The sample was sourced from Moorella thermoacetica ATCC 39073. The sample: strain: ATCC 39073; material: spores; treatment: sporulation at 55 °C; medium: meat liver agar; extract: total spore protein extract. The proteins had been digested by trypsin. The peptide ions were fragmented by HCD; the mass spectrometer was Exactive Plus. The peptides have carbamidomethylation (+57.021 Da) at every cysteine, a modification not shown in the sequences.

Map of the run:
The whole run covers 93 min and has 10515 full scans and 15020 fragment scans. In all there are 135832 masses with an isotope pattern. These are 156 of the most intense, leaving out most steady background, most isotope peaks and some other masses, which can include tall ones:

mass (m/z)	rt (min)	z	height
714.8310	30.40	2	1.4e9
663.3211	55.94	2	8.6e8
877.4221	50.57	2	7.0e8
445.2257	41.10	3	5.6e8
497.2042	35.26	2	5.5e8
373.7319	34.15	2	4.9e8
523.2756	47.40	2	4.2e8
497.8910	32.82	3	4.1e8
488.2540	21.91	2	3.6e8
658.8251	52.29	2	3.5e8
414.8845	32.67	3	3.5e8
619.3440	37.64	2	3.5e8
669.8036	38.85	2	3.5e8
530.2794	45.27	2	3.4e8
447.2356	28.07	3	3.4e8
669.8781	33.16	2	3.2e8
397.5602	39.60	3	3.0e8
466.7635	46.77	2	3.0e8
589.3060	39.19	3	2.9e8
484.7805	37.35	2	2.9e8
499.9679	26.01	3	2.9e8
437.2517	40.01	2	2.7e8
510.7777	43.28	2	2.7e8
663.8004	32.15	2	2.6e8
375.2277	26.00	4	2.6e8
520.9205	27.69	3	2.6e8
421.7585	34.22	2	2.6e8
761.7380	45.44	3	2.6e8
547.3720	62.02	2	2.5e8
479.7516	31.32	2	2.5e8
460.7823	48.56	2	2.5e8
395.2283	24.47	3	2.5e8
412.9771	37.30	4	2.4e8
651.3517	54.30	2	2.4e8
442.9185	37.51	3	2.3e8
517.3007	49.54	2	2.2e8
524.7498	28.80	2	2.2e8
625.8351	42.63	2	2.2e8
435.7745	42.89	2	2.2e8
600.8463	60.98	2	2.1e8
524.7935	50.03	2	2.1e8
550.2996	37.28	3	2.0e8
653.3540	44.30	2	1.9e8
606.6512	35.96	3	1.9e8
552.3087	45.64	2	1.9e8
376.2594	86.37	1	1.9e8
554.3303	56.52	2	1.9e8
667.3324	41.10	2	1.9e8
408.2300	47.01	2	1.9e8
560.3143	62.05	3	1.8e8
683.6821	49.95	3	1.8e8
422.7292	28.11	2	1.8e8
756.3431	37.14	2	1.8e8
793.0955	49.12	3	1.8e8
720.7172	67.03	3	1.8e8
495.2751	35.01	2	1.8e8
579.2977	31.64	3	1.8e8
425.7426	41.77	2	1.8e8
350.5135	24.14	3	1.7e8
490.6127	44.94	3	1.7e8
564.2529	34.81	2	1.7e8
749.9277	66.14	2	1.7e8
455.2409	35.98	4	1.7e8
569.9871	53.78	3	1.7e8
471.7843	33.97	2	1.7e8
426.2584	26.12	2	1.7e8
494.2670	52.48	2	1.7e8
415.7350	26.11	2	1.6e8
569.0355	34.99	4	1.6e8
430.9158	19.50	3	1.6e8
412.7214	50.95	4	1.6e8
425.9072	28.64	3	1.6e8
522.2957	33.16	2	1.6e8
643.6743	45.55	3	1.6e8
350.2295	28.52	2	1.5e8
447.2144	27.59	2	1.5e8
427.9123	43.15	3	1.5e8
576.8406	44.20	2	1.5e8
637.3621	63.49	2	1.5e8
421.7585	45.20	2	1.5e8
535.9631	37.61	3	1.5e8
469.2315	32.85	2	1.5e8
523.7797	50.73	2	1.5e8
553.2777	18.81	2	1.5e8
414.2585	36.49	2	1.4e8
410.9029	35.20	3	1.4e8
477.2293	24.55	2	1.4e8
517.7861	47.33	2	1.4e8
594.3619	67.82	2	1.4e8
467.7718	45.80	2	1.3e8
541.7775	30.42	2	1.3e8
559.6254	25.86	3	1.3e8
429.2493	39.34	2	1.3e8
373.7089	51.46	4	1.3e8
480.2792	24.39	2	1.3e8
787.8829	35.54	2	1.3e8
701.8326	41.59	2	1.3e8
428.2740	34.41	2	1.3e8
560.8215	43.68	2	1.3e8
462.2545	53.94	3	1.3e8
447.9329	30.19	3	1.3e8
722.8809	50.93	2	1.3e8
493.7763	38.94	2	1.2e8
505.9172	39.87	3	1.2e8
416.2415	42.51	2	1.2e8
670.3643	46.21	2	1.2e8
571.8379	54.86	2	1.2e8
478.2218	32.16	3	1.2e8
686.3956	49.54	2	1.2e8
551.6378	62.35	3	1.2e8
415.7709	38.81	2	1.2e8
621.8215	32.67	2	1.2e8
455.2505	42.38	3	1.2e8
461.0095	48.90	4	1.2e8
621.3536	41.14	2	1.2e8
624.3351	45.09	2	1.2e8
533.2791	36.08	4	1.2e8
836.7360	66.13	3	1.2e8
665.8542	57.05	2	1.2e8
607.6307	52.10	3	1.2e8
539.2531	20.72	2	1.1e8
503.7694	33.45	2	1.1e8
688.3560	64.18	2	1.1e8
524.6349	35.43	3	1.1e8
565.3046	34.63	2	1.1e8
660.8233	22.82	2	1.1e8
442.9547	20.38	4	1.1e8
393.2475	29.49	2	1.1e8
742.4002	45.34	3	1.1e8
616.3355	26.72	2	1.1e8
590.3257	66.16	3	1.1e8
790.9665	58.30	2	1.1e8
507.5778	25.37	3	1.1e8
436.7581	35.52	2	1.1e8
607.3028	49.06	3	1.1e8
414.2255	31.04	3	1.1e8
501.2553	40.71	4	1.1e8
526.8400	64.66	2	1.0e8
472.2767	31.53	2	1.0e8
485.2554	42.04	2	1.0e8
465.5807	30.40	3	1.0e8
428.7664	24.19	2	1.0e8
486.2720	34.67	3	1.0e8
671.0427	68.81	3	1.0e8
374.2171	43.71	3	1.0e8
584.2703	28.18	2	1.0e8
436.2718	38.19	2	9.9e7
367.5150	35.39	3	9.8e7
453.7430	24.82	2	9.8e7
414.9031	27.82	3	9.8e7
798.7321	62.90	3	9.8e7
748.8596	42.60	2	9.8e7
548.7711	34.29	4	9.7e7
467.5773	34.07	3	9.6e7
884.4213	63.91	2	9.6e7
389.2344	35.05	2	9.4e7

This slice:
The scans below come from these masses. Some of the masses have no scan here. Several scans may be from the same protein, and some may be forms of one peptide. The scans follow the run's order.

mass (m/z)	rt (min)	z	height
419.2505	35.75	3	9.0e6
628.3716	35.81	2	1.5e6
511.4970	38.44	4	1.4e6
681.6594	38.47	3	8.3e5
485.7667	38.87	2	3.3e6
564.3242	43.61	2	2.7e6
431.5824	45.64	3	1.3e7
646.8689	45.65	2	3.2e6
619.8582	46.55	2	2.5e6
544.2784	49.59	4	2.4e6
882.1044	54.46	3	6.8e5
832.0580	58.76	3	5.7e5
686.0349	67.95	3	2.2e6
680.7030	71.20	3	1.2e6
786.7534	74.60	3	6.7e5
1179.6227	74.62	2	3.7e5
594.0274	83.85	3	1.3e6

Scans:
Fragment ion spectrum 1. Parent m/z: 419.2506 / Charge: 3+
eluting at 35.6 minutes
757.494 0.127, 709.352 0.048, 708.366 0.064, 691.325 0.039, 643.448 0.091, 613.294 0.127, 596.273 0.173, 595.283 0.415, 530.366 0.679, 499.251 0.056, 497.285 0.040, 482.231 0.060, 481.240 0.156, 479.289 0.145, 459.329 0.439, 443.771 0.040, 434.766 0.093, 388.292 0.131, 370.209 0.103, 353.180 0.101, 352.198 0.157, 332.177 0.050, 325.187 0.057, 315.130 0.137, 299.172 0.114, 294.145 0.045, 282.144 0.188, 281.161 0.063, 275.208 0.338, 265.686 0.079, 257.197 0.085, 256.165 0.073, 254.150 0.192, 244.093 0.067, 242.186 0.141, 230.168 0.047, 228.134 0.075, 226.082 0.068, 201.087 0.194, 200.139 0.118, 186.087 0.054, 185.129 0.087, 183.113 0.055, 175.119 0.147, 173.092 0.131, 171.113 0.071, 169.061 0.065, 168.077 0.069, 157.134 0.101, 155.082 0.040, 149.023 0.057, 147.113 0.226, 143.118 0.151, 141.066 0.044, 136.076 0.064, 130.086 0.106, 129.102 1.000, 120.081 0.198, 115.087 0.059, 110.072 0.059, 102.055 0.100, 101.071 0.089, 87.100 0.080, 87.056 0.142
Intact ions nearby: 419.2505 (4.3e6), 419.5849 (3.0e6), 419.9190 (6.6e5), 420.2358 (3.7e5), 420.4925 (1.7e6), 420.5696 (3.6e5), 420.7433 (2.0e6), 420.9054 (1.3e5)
Leading candidate: QGIAENIAAIKK
Probability correct: 99%
Explained peaks: [(129.102, "y1-H2O"), (530.366, "y5"), (459.329, "y4"), (595.283, "b6-H2O"), (275.208, "y2"), (147.113, "y1"), (201.087, "int(AE)"), (282.144, "b3-NH3"), (596.273, "b6-NH3"), (352.198, "b4-H2O"), (481.240, "b5-H2O"), (143.118, "int(GI-CO)"), (479.289, "y9^2"), (87.056, "imm(N)"), (242.186, "int(IK)"), (315.130, "int(AEN)"), (173.092, "int(AE-CO)"), (388.292, "y3"), (613.294, "b6"), (757.494, "y7"), (200.139, "int(NI-CO)"), (299.172, "b3"), (130.086, "y1-NH3"), (370.209, "b4"), (157.134, "int(IA-CO)"), (353.180, "b4-NH3"), (102.055, "imm(E)"), (434.766, "y8-H2O^2"), (643.448, "y6"), (101.071, "a1"), (185.129, "int(IA)"), (257.197, "y2-H2O"), (265.686, "y5^2"), (228.134, "int(NI)"), (256.165, "int(IAA)"), (171.113, "int(GI)"), (168.077, "b2-H2O"), (226.082, "int(EN-H2O)"), (244.093, "int(EN)"), (169.061, "b2-NH3"), (708.366, "b7-H2O"), (281.161, "b3-H2O"), (499.251, "b5"), (186.087, "b2"), (709.352, "b7-NH3"), (230.168, "y4^2"), (443.771, "y8^2")]

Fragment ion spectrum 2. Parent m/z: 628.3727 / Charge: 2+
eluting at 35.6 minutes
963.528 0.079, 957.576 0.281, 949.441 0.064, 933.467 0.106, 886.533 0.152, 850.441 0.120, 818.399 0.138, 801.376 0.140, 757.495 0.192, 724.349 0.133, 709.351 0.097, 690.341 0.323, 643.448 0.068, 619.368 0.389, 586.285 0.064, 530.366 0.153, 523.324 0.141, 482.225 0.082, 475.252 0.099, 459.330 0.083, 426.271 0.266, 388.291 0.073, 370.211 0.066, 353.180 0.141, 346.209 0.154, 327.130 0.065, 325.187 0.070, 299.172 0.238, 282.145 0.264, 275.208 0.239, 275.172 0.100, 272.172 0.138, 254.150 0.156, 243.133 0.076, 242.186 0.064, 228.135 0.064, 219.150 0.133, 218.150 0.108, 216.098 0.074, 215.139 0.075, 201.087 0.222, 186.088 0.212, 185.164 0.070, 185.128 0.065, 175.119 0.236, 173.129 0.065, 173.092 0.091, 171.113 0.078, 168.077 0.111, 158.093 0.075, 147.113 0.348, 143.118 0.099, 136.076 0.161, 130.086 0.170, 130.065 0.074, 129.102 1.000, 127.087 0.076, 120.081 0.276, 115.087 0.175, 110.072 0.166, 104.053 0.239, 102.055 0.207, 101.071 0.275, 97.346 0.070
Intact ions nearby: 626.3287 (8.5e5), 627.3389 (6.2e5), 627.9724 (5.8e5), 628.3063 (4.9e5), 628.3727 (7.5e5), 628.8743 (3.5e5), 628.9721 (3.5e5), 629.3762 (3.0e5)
Same neutral mass as scan 1, at another charge and at about the same time. The peaks in common include scan 1's b4, y1, y2, y3, y4, y5, y6 and y7.
Leading candidate: QGIAENIAAIKK
Probability correct: 99%
Explained peaks: [(129.102, "y1-H2O"), (619.368, "precursor-H2O^2"), (147.113, "y1"), (957.576, "y9"), (101.071, "a1"), (282.145, "b3-NH3"), (275.208, "y2"), (299.172, "b3"), (186.088, "b2"), (102.055, "imm(E)"), (757.495, "y7"), (130.086, "y1-NH3"), (530.366, "y5"), (886.533, "y8"), (353.180, "b4-NH3"), (850.441, "b9-H2O"), (168.077, "b2-H2O"), (709.351, "b7-NH3"), (459.330, "y4"), (482.225, "b5-NH3"), (963.528, "b10-H2O"), (158.093, "a2"), (388.291, "y3"), (643.448, "y6"), (370.211, "b4")]
Probably mixed in: FKESQLEAMQSQEAGAK (3+, m/z 627.97): y2 218.150, y3 275.172, y4 346.209, y5 475.252, y7 690.341, y8 818.399, b8 933.467, y9 949.441

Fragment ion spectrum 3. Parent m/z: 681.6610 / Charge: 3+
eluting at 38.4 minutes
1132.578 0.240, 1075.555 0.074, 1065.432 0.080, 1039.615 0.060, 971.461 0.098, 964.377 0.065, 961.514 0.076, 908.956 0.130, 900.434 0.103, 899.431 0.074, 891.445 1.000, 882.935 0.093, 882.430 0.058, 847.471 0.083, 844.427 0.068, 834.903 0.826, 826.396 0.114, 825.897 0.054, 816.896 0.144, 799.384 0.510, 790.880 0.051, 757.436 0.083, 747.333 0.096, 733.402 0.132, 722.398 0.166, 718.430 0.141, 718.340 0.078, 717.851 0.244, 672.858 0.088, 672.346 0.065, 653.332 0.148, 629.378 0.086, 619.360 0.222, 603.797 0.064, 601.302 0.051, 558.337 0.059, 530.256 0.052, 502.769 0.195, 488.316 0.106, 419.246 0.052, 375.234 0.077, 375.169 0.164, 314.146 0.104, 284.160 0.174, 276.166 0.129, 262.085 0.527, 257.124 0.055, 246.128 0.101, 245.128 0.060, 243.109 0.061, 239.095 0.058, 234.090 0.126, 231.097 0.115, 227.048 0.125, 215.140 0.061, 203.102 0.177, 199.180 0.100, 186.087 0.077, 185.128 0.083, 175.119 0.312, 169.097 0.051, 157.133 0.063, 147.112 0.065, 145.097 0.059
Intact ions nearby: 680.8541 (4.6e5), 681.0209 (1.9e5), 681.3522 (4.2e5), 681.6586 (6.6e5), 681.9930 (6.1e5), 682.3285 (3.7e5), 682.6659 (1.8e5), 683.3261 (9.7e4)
Leading candidate: TCLAYEVSDRDGKEIMR
Probability correct: 99%
Explained peaks: [(891.445, "y15^2"), (834.903, "y14^2"), (262.085, "b2"), (799.384, "y13^2"), (175.119, "y1"), (717.851, "y12^2"), (502.769, "y8^2"), (375.169, "b3"), (653.332, "y11^2"), (733.402, "y6"), (234.090, "a2"), (826.396, "y14-NH3^2"), (971.461, "y16^2"), (882.935, "y15-NH3^2"), (185.128, "int(LA)"), (603.797, "y10^2"), (157.133, "int(LA-CO)"), (825.897, "y14-H2O^2"), (419.246, "y3")]

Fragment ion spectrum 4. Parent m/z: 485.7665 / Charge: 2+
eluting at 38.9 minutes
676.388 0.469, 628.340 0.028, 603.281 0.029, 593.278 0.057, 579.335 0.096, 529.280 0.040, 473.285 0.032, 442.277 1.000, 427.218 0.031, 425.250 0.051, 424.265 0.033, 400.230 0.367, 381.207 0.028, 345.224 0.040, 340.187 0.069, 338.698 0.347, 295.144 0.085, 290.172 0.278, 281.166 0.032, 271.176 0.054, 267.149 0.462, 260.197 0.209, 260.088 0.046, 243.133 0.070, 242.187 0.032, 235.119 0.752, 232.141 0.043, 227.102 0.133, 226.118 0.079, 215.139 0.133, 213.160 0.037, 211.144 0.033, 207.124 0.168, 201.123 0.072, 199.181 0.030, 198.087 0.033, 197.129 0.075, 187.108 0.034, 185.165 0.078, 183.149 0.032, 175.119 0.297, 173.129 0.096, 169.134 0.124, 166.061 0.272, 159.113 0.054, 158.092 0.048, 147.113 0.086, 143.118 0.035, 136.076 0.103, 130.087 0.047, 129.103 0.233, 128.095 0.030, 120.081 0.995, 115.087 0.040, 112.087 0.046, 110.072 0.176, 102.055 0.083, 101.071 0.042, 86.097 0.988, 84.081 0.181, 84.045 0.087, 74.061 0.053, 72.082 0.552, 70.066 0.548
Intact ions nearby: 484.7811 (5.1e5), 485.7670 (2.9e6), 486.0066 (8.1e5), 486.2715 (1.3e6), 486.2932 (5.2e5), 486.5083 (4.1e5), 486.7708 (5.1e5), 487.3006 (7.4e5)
Leading candidate: FFPHPLGR
Probability correct: 99%
Explained peaks: [(442.277, "y4"), (120.081, "imm(F)"), (86.097, "imm(L/I)"), (235.119, "int(PH)"), (70.066, "imm(P)"), (676.388, "y6"), (267.149, "a2"), (338.698, "y6^2"), (175.119, "y1"), (290.172, "y5^2"), (110.072, "imm(H)"), (207.124, "int(PH-CO)"), (579.335, "y5"), (295.144, "b2"), (425.250, "y4-NH3"), (158.092, "y1-NH3"), (112.087, "imm(R-NH3)"), (232.141, "y2"), (345.224, "y3"), (424.265, "y4-H2O"), (211.144, "int(PL)"), (183.149, "int(PL-CO)")]

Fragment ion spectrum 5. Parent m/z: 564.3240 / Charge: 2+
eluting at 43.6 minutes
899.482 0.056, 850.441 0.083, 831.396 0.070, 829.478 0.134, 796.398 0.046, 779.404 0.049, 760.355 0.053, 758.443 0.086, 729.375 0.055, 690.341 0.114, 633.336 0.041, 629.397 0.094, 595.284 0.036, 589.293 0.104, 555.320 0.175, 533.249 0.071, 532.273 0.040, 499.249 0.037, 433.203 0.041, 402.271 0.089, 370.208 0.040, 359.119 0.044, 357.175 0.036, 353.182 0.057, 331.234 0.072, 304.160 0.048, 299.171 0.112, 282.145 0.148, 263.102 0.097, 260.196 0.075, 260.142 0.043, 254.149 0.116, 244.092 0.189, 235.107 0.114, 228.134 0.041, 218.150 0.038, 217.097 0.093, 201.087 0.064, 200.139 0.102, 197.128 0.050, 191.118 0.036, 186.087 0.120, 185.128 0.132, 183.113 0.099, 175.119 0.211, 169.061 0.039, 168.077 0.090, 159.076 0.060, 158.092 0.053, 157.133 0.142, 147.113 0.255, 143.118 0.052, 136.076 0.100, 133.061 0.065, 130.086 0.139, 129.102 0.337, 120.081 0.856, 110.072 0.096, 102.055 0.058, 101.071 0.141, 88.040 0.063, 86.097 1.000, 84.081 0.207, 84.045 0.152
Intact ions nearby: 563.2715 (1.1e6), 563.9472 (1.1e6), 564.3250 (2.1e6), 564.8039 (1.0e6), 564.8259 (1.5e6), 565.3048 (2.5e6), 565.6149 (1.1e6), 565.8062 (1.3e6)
Relative to scan 1, the neutral mass is about 128.10 Da lighter. The peaks in common include scan 1's b2, b3, b4, b5 and y1. Moved by the same mass: that scan's y3 to 260.196 (y2 here), y4 to 331.234 (y3 here), y5 to 402.271 (y4 here), y7 to 629.397 (y6 here).
Leading candidate: QGIAENIAAIK
Probability correct: 99%
Explained peaks: [(86.097, "imm(L/I)"), (129.102, "y1-H2O"), (147.113, "y1"), (84.081, "imm(K-NH3)"), (244.092, "int(EN)"), (555.320, "precursor-H2O^2"), (84.045, "imm(E-H2O)"), (282.145, "b3-NH3"), (157.133, "int(IA-CO)"), (101.071, "a1"), (130.086, "y1-NH3"), (829.478, "y8"), (185.128, "int(IA)"), (186.087, "b2"), (299.171, "b3"), (200.139, "int(NI-CO)"), (629.397, "y6"), (168.077, "b2-H2O"), (402.271, "y4"), (758.443, "y7"), (850.441, "b9-H2O"), (260.196, "y2"), (331.234, "y3"), (201.087, "int(AE)"), (102.055, "imm(E)"), (353.182, "b4-NH3"), (158.092, "a2"), (779.404, "b8-H2O"), (228.134, "int(NI)"), (370.208, "b4"), (169.061, "b2-NH3"), (499.249, "b5"), (595.284, "b6-H2O"), (357.175, "int(ENI)")]

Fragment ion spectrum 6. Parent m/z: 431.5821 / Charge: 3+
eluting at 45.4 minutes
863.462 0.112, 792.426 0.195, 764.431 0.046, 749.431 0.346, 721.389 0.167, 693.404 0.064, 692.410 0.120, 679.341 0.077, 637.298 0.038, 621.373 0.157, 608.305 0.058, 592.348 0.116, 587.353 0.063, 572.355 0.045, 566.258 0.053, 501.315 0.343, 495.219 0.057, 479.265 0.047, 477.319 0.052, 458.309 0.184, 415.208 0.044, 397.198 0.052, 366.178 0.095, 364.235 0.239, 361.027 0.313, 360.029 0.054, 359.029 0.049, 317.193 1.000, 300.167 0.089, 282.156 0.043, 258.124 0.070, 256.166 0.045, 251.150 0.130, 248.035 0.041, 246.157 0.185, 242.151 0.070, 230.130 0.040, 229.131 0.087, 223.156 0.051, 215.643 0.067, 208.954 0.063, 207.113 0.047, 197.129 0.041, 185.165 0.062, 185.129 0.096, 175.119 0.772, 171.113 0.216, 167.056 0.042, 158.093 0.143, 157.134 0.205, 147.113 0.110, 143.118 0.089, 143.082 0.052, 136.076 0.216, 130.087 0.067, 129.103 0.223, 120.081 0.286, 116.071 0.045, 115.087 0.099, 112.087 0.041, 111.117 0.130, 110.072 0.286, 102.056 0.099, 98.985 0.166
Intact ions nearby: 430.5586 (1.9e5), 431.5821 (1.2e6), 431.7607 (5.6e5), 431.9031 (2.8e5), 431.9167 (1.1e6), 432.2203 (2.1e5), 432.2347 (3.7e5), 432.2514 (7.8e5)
Leading candidate: LLHLDEAAIAAR
Probability correct: 99%
Explained peaks: [(317.193, "y3"), (175.119, "y1"), (501.315, "y5"), (110.072, "imm(H)"), (364.235, "b3"), (157.134, "int(AI-CO)"), (792.426, "b7"), (246.157, "y2"), (721.389, "b6"), (158.093, "y1-NH3"), (251.150, "int(LH)"), (592.348, "b5"), (863.462, "b8"), (115.087, "int(AA-CO)"), (102.056, "imm(E)"), (185.129, "int(AI)"), (366.178, "int(HLD)"), (300.167, "y3-NH3"), (229.131, "y2-NH3"), (215.643, "y4^2"), (495.219, "int(HLDE)"), (477.319, "b4"), (143.082, "int(AA)"), (223.156, "int(LH-CO)"), (479.265, "int(LHLD)"), (764.431, "a7"), (256.166, "int(AAI)"), (572.355, "y6"), (112.087, "imm(R-NH3)")]

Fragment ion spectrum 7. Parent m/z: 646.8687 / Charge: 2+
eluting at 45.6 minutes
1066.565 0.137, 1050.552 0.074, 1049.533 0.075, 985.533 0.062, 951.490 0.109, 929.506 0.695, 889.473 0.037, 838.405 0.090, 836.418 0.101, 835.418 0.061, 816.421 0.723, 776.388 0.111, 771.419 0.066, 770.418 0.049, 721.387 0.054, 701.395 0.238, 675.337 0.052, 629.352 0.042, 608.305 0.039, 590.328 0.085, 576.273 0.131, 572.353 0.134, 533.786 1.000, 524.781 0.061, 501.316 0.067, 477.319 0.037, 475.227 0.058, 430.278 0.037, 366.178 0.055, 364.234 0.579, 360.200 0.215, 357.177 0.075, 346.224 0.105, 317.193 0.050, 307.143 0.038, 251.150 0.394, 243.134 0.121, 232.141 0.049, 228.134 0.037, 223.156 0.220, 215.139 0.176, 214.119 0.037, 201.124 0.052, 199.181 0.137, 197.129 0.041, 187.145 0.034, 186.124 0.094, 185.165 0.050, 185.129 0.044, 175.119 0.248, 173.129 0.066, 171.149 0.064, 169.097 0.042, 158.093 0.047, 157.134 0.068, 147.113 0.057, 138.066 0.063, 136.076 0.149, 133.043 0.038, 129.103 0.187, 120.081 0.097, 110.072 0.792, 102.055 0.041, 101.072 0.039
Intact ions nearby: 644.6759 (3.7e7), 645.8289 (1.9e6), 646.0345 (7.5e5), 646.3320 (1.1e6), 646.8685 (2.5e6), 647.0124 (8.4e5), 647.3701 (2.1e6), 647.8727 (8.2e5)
Same neutral mass as scan 6, at another charge and at about the same time. Shared peaks include that scan's b3, b4, b6, y1, y3, y5 and y6.
Leading candidate: LLHLDEAAIAAR
Probability correct: 99%
Explained peaks: [(533.786, "y10^2"), (110.072, "imm(H)"), (816.421, "y8"), (929.506, "y9"), (364.234, "b3"), (251.150, "int(LH)"), (175.119, "y1"), (701.395, "y7"), (223.156, "int(LH-CO)"), (199.181, "a2"), (1066.565, "y10"), (572.353, "y6"), (346.224, "b3-H2O"), (590.328, "y11^2"), (1049.533, "y10-NH3"), (157.134, "int(AI-CO)"), (501.316, "y5"), (524.781, "y10-H2O^2"), (366.178, "int(HLD)"), (721.387, "b6"), (317.193, "y3"), (158.093, "y1-NH3"), (185.129, "int(AI)"), (102.055, "imm(E)"), (477.319, "b4"), (430.278, "y4")]

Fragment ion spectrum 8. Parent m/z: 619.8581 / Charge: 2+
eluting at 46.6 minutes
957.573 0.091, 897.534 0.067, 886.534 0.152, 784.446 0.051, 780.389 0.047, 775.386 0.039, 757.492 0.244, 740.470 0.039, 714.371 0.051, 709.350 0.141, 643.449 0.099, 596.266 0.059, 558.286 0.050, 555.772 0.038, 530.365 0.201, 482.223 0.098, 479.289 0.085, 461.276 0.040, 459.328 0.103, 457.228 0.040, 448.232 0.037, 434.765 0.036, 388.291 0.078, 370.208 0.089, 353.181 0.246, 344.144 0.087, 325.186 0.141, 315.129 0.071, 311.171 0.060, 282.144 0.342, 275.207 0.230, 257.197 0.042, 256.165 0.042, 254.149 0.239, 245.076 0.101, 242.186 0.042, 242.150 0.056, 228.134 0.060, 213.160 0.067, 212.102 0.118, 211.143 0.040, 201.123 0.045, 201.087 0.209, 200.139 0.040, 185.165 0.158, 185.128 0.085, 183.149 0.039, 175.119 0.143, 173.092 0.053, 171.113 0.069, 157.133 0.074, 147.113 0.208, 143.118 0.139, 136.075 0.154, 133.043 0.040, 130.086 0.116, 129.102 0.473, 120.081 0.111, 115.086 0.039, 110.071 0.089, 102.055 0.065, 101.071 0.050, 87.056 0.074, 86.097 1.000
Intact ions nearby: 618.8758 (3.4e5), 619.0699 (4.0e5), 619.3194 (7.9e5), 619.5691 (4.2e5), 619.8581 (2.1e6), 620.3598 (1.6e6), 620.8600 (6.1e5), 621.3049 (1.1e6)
Relative to scan 1, this peptide measures about 17.03 Da lighter. Recurring here: scan 1's y1, y2, y3, y4, y5, y6, y7 and y9^2. Moved by the same mass: scan 1's b3 to 282.144, b4 to 353.181, b5 to 482.223, b6 to 596.266.
Leading candidate: [-17.0265]-QGIAENIAAIKK
Probability correct: 99%
Explained peaks: [(86.097, "imm(L/I)"), (129.102, "y1-H2O"), (282.144, "b3"), (353.181, "b4"), (757.492, "y7"), (254.149, "a3"), (275.207, "y2"), (201.087, "int(AE)"), (147.113, "y1"), (530.365, "y5"), (886.534, "y8"), (709.350, "b7"), (325.186, "a4"), (143.118, "int(GI-CO)"), (130.086, "y1-NH3"), (459.328, "y4"), (643.449, "y6"), (482.223, "b5"), (957.573, "y9"), (370.208, "int(NIAA)"), (185.128, "int(IA)"), (479.289, "y9^2"), (388.291, "y3"), (157.133, "int(IA-CO)"), (87.056, "imm(N)"), (315.129, "int(AEN)"), (171.113, "int(GI)"), (102.055, "imm(E)"), (228.134, "int(NI)"), (596.266, "b6"), (242.150, "int(GIA)"), (173.092, "int(AE-CO)"), (101.071, "imm(Q)"), (780.389, "b8"), (256.165, "int(IAA)"), (257.197, "y2-H2O"), (242.186, "int(IK)"), (200.139, "int(NI-CO)"), (740.470, "y7-NH3"), (434.765, "y8-H2O^2")]

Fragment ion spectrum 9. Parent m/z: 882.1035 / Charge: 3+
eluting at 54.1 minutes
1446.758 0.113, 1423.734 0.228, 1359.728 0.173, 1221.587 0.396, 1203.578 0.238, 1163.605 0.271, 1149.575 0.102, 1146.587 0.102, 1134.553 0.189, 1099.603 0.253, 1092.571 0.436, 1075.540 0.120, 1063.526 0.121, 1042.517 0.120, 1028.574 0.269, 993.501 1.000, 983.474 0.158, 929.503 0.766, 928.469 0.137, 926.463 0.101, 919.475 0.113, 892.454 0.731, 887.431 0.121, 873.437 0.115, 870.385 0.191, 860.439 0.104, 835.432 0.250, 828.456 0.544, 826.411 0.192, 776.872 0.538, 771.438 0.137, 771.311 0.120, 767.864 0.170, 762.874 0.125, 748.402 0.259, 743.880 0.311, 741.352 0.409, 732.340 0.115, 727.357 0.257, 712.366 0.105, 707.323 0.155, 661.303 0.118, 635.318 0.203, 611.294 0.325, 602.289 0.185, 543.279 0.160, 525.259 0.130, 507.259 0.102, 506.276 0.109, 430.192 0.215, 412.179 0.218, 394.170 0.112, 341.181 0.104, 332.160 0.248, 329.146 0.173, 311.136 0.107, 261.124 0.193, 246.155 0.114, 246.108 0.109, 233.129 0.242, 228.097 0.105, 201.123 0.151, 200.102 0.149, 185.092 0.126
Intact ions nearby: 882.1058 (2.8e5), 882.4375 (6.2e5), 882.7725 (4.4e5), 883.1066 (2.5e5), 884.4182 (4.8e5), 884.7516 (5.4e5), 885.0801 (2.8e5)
Leading candidate: SGTTTILDHHASPYAVTGSLEM[+15.9949]IAR
Probability correct: 99%
Explained peaks: [(993.501, "y9"), (929.503, "y9-CH4SO"), (892.454, "y8"), (828.456, "y8-CH4SO"), (776.872, "b15^2"), (1092.571, "y10"), (741.352, "b14^2"), (1221.587, "b12"), (611.294, "b12^2"), (1163.605, "y11"), (1028.574, "y10-CH4SO"), (748.402, "y6"), (1099.603, "y11-CH4SO"), (835.432, "y7"), (332.160, "int(PYA)"), (233.129, "int(PY-CO)"), (1203.578, "b12-H2O"), (1423.734, "y13"), (430.192, "b5-H2O"), (635.318, "y5"), (261.124, "int(PY)"), (826.411, "b16^2"), (1134.553, "b11"), (602.289, "b12-H2O^2"), (329.146, "b4-H2O"), (1359.728, "y13-CH4SO"), (767.864, "b15-H2O^2"), (543.279, "b6-H2O"), (201.123, "int(VT)"), (928.469, "y17^2"), (771.438, "y7-CH4SO"), (185.092, "int(SP)"), (1063.526, "b10"), (1075.540, "y10-NH3"), (1042.517, "y19^2"), (732.340, "b14-H2O^2"), (246.155, "y2"), (1446.758, "y14-CH4SO"), (506.276, "y4"), (246.108, "b3"), (712.366, "y13^2"), (228.097, "b3-H2O"), (1149.575, "y21^2"), (1146.587, "y11-NH3"), (926.463, "b9")]

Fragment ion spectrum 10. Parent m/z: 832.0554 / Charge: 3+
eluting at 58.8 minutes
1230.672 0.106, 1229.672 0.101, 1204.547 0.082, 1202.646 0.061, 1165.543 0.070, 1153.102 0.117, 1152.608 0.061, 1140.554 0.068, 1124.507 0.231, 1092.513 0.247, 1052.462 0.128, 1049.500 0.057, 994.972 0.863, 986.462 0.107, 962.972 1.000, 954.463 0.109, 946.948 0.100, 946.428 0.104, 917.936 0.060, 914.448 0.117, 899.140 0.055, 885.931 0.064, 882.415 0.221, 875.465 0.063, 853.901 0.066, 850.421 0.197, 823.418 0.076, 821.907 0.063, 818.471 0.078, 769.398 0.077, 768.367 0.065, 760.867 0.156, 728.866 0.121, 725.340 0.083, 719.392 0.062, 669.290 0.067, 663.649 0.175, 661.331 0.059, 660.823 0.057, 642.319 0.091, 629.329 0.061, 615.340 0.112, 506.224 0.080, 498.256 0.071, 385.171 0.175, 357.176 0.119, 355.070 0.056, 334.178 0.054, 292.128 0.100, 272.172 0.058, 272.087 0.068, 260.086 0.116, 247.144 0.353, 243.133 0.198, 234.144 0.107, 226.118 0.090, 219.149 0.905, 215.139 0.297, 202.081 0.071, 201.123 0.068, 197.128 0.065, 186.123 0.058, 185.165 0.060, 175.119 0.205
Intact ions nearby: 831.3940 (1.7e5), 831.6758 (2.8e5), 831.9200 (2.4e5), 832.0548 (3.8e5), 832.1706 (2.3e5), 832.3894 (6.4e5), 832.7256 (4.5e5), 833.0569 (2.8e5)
Leading candidate: FVSGDPGAGWAEVPAM[+15.9949]AFENNRR
Probability correct: 98%
Explained peaks: [(962.972, "y18-CH4SO^2"), (219.149, "a2"), (994.972, "y18^2"), (247.144, "b2"), (882.415, "y15^2"), (175.119, "y1"), (850.421, "y15-CH4SO^2"), (760.867, "y13^2"), (728.866, "y13-CH4SO^2"), (260.086, "int(SGD)"), (986.462, "y18-NH3^2"), (226.118, "int(PGA)"), (725.340, "y12^2"), (1204.547, "y10-NH3"), (506.224, "b5"), (1165.543, "y22-NH3^2"), (853.901, "y14^2"), (885.931, "y16-CH4SO^2"), (821.907, "y14-CH4SO^2"), (917.936, "y16^2"), (661.331, "y11^2 M+1"), (660.823, "y11^2"), (334.178, "b3")]

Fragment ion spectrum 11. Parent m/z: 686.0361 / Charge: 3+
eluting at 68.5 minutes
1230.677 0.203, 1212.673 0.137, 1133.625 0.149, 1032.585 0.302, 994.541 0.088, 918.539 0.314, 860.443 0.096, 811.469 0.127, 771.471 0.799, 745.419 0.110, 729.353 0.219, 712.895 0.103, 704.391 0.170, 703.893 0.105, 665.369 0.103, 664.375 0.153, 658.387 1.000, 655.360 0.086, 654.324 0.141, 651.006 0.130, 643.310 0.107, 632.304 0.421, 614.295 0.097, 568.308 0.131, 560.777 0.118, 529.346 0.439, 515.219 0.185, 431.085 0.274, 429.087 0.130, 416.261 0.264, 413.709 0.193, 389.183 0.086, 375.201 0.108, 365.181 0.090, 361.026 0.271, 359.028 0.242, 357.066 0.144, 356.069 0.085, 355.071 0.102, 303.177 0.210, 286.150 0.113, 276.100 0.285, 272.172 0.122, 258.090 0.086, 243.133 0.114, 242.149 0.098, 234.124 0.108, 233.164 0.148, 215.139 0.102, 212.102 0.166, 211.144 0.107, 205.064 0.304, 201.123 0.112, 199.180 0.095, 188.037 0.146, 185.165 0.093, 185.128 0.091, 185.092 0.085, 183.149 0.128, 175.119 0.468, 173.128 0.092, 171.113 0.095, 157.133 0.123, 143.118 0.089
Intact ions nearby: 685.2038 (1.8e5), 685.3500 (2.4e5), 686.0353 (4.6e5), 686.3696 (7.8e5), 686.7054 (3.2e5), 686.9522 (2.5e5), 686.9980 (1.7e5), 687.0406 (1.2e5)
Leading candidate: GM[+15.9949]ALKDPPPTNFLEILQR
Probability correct: 99%
Explained peaks: [(658.387, "y5"), (771.471, "y6"), (175.119, "y1"), (529.346, "y4"), (632.304, "b6"), (918.539, "y7"), (205.064, "b2"), (1032.585, "y8"), (276.100, "b3"), (416.261, "y3"), (729.353, "b7"), (303.177, "y2"), (1230.677, "y10"), (413.709, "b8^2"), (704.391, "y12-NH3^2"), (212.102, "b3-CH4SO"), (664.375, "y11^2"), (1133.625, "y9"), (654.324, "int(PPPTNF)"), (1212.673, "y10-H2O"), (568.308, "b6-CH4SO"), (157.133, "int(AL-CO)"), (560.777, "b11-H2O^2"), (243.133, "int(LE)"), (286.150, "y2-NH3"), (375.201, "int(NFL)"), (643.310, "b12^2"), (703.893, "y12-H2O^2"), (712.895, "y12^2"), (215.139, "int(LE-CO)"), (242.149, "int(LQ)"), (614.295, "b6-H2O"), (185.128, "int(AL)"), (365.181, "b7^2"), (389.183, "b4"), (655.360, "y11-H2O^2"), (258.090, "b3-H2O")]

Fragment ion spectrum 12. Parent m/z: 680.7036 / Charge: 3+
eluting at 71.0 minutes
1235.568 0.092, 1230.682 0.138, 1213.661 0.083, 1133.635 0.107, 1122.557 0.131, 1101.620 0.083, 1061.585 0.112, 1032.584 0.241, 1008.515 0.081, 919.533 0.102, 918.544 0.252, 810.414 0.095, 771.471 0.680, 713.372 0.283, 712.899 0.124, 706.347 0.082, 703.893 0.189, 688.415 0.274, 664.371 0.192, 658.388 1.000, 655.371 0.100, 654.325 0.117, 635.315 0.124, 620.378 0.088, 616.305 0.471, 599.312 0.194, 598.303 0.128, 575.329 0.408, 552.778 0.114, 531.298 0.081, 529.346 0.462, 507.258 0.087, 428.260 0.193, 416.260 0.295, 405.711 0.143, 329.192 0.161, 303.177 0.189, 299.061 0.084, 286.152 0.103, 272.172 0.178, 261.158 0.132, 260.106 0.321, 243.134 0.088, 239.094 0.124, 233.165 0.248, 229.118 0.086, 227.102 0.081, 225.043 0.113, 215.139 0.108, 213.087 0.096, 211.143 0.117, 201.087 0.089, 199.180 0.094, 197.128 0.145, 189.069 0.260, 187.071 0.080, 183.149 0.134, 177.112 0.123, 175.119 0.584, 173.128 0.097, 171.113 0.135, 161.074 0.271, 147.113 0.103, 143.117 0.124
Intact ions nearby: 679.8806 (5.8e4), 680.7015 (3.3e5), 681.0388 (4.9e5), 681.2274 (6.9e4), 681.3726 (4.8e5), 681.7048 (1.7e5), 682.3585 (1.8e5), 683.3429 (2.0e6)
Against scan 11, this peptide measures about 16.00 Da lighter. The peaks in common include that scan's y5, y6, y7, y8, y9, y10, y11^2 and y12^2. Moved by the same mass, divided by the ion's charge: scan 11's b2 to 189.069, b3 to 260.106, b6 to 616.305, b7 to 713.372, b8^2 to 405.711.
Leading candidate: GMALKDPPPTNFLEILQR
Probability correct: 99%
Explained peaks: [(658.388, "y5"), (771.471, "y6"), (175.119, "y1"), (616.305, "b6"), (529.346, "y4"), (260.106, "b3"), (416.260, "y3"), (713.372, "b7"), (161.074, "a2"), (189.069, "b2"), (918.544, "y7"), (233.165, "int(FL-CO)"), (1032.584, "y8"), (664.371, "y11^2"), (303.177, "y2"), (703.893, "y12-H2O^2"), (405.711, "b8^2"), (1230.682, "y10"), (261.158, "int(FL)"), (1122.557, "b11"), (598.303, "b6-H2O"), (712.899, "y12^2"), (635.315, "b12^2"), (654.325, "int(PPPTNF)"), (552.778, "b11-H2O^2"), (215.139, "int(LE-CO)"), (1133.635, "y9"), (286.152, "y2-NH3"), (655.371, "y11-H2O^2"), (213.087, "int(DP)"), (810.414, "b8"), (243.134, "int(LE)"), (507.258, "int(PPPTN)"), (1213.661, "y10-NH3"), (1008.515, "b10")]

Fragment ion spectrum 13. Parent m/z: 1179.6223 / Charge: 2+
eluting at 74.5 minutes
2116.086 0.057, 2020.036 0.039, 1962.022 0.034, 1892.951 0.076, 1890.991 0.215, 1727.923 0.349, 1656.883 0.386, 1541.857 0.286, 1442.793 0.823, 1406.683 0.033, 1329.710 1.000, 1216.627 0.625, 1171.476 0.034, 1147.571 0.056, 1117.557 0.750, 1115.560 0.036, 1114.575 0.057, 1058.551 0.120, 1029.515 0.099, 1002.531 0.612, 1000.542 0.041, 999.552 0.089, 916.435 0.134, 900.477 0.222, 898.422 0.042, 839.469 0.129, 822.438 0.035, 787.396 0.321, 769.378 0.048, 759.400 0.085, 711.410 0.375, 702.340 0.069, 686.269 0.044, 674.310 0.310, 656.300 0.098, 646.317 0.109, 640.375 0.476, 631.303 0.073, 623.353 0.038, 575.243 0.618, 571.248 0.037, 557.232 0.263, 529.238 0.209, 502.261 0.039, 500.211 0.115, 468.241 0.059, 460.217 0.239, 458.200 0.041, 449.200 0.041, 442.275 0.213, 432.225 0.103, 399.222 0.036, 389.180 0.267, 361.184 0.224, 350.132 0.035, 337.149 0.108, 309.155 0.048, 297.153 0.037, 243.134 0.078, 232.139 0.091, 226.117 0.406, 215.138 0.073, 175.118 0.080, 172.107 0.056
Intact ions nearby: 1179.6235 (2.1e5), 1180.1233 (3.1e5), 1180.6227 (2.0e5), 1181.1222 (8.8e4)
Leading candidate: LEPGAYADVILVDYQAPTPLGR
Probability correct: 99%
Explained peaks: [(1329.710, "y12"), (1442.793, "y13"), (1117.557, "y10"), (1216.627, "y11"), (575.243, "int(PGAYAD)"), (1002.531, "y9"), (640.375, "y6"), (226.117, "int(PGA)"), (1656.883, "y15"), (711.410, "y7"), (1727.923, "y16"), (1541.857, "y14"), (389.180, "int(PGAY)"), (460.217, "int(YQAP)"), (1890.991, "y17"), (442.275, "y4"), (916.435, "b9"), (839.469, "y8"), (1058.551, "y20^2"), (1029.515, "b10"), (232.139, "y2"), (175.118, "y1"), (243.134, "b2"), (631.303, "b6"), (215.138, "a2"), (702.340, "b7"), (468.241, "b5"), (2116.086, "y20"), (898.422, "b9-H2O"), (449.200, "int(YADV)"), (623.353, "y6-NH3"), (297.153, "int(QAP)"), (399.222, "int(ADVI)"), (822.438, "y8-NH3"), (350.132, "int(YAD)"), (1962.022, "y18")]

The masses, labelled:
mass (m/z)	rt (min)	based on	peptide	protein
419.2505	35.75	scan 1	QGIAENIAAIKK	Amidohydrolase (Q2RH34)
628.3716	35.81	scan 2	QGIAENIAAIKK	Amidohydrolase (Q2RH34)
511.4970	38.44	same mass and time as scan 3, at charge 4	TCLAYEVSDRDGKEIMR	Amidohydrolase (Q2RH34)
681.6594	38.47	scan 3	TCLAYEVSDRDGKEIMR	Amidohydrolase (Q2RH34)
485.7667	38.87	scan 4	FFPHPLGR	Amidohydrolase (Q2RH34)
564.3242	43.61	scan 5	QGIAENIAAIK	Amidohydrolase (Q2RH34)
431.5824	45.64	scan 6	LLHLDEAAIAAR	Amidohydrolase (Q2RH34)
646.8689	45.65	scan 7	LLHLDEAAIAAR	Amidohydrolase (Q2RH34)
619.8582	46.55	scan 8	[-17.0265]-QGIAENIAAIKK	Amidohydrolase (Q2RH34)
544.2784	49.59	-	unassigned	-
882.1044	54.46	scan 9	SGTTTILDHHASPYAVTGSLEM[+15.9949]IAR	Amidohydrolase (Q2RH34)
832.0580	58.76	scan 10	FVSGDPGAGWAEVPAM[+15.9949]AFENNRR	Amidohydrolase (Q2RH34)
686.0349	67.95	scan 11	GM[+15.9949]ALKDPPPTNFLEILQR	Amidohydrolase (Q2RH34)
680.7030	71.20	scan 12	GMALKDPPPTNFLEILQR	Amidohydrolase (Q2RH34)
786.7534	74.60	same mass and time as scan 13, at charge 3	LEPGAYADVILVDYQAPTPLGR	Amidohydrolase (Q2RH34)
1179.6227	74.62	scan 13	LEPGAYADVILVDYQAPTPLGR	Amidohydrolase (Q2RH34)
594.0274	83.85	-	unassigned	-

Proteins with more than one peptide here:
- Scans 1, 2, 3, 4, 5, 6, 7, 8, 9, 10, 11, 12 and 13: 9 peptides of Amidohydrolase (Moth_1957, Q2RH34). These scans cover residues 75-92, 120-144, 153-181, 330-352, 357-386 and 418-429 of its 441 residues.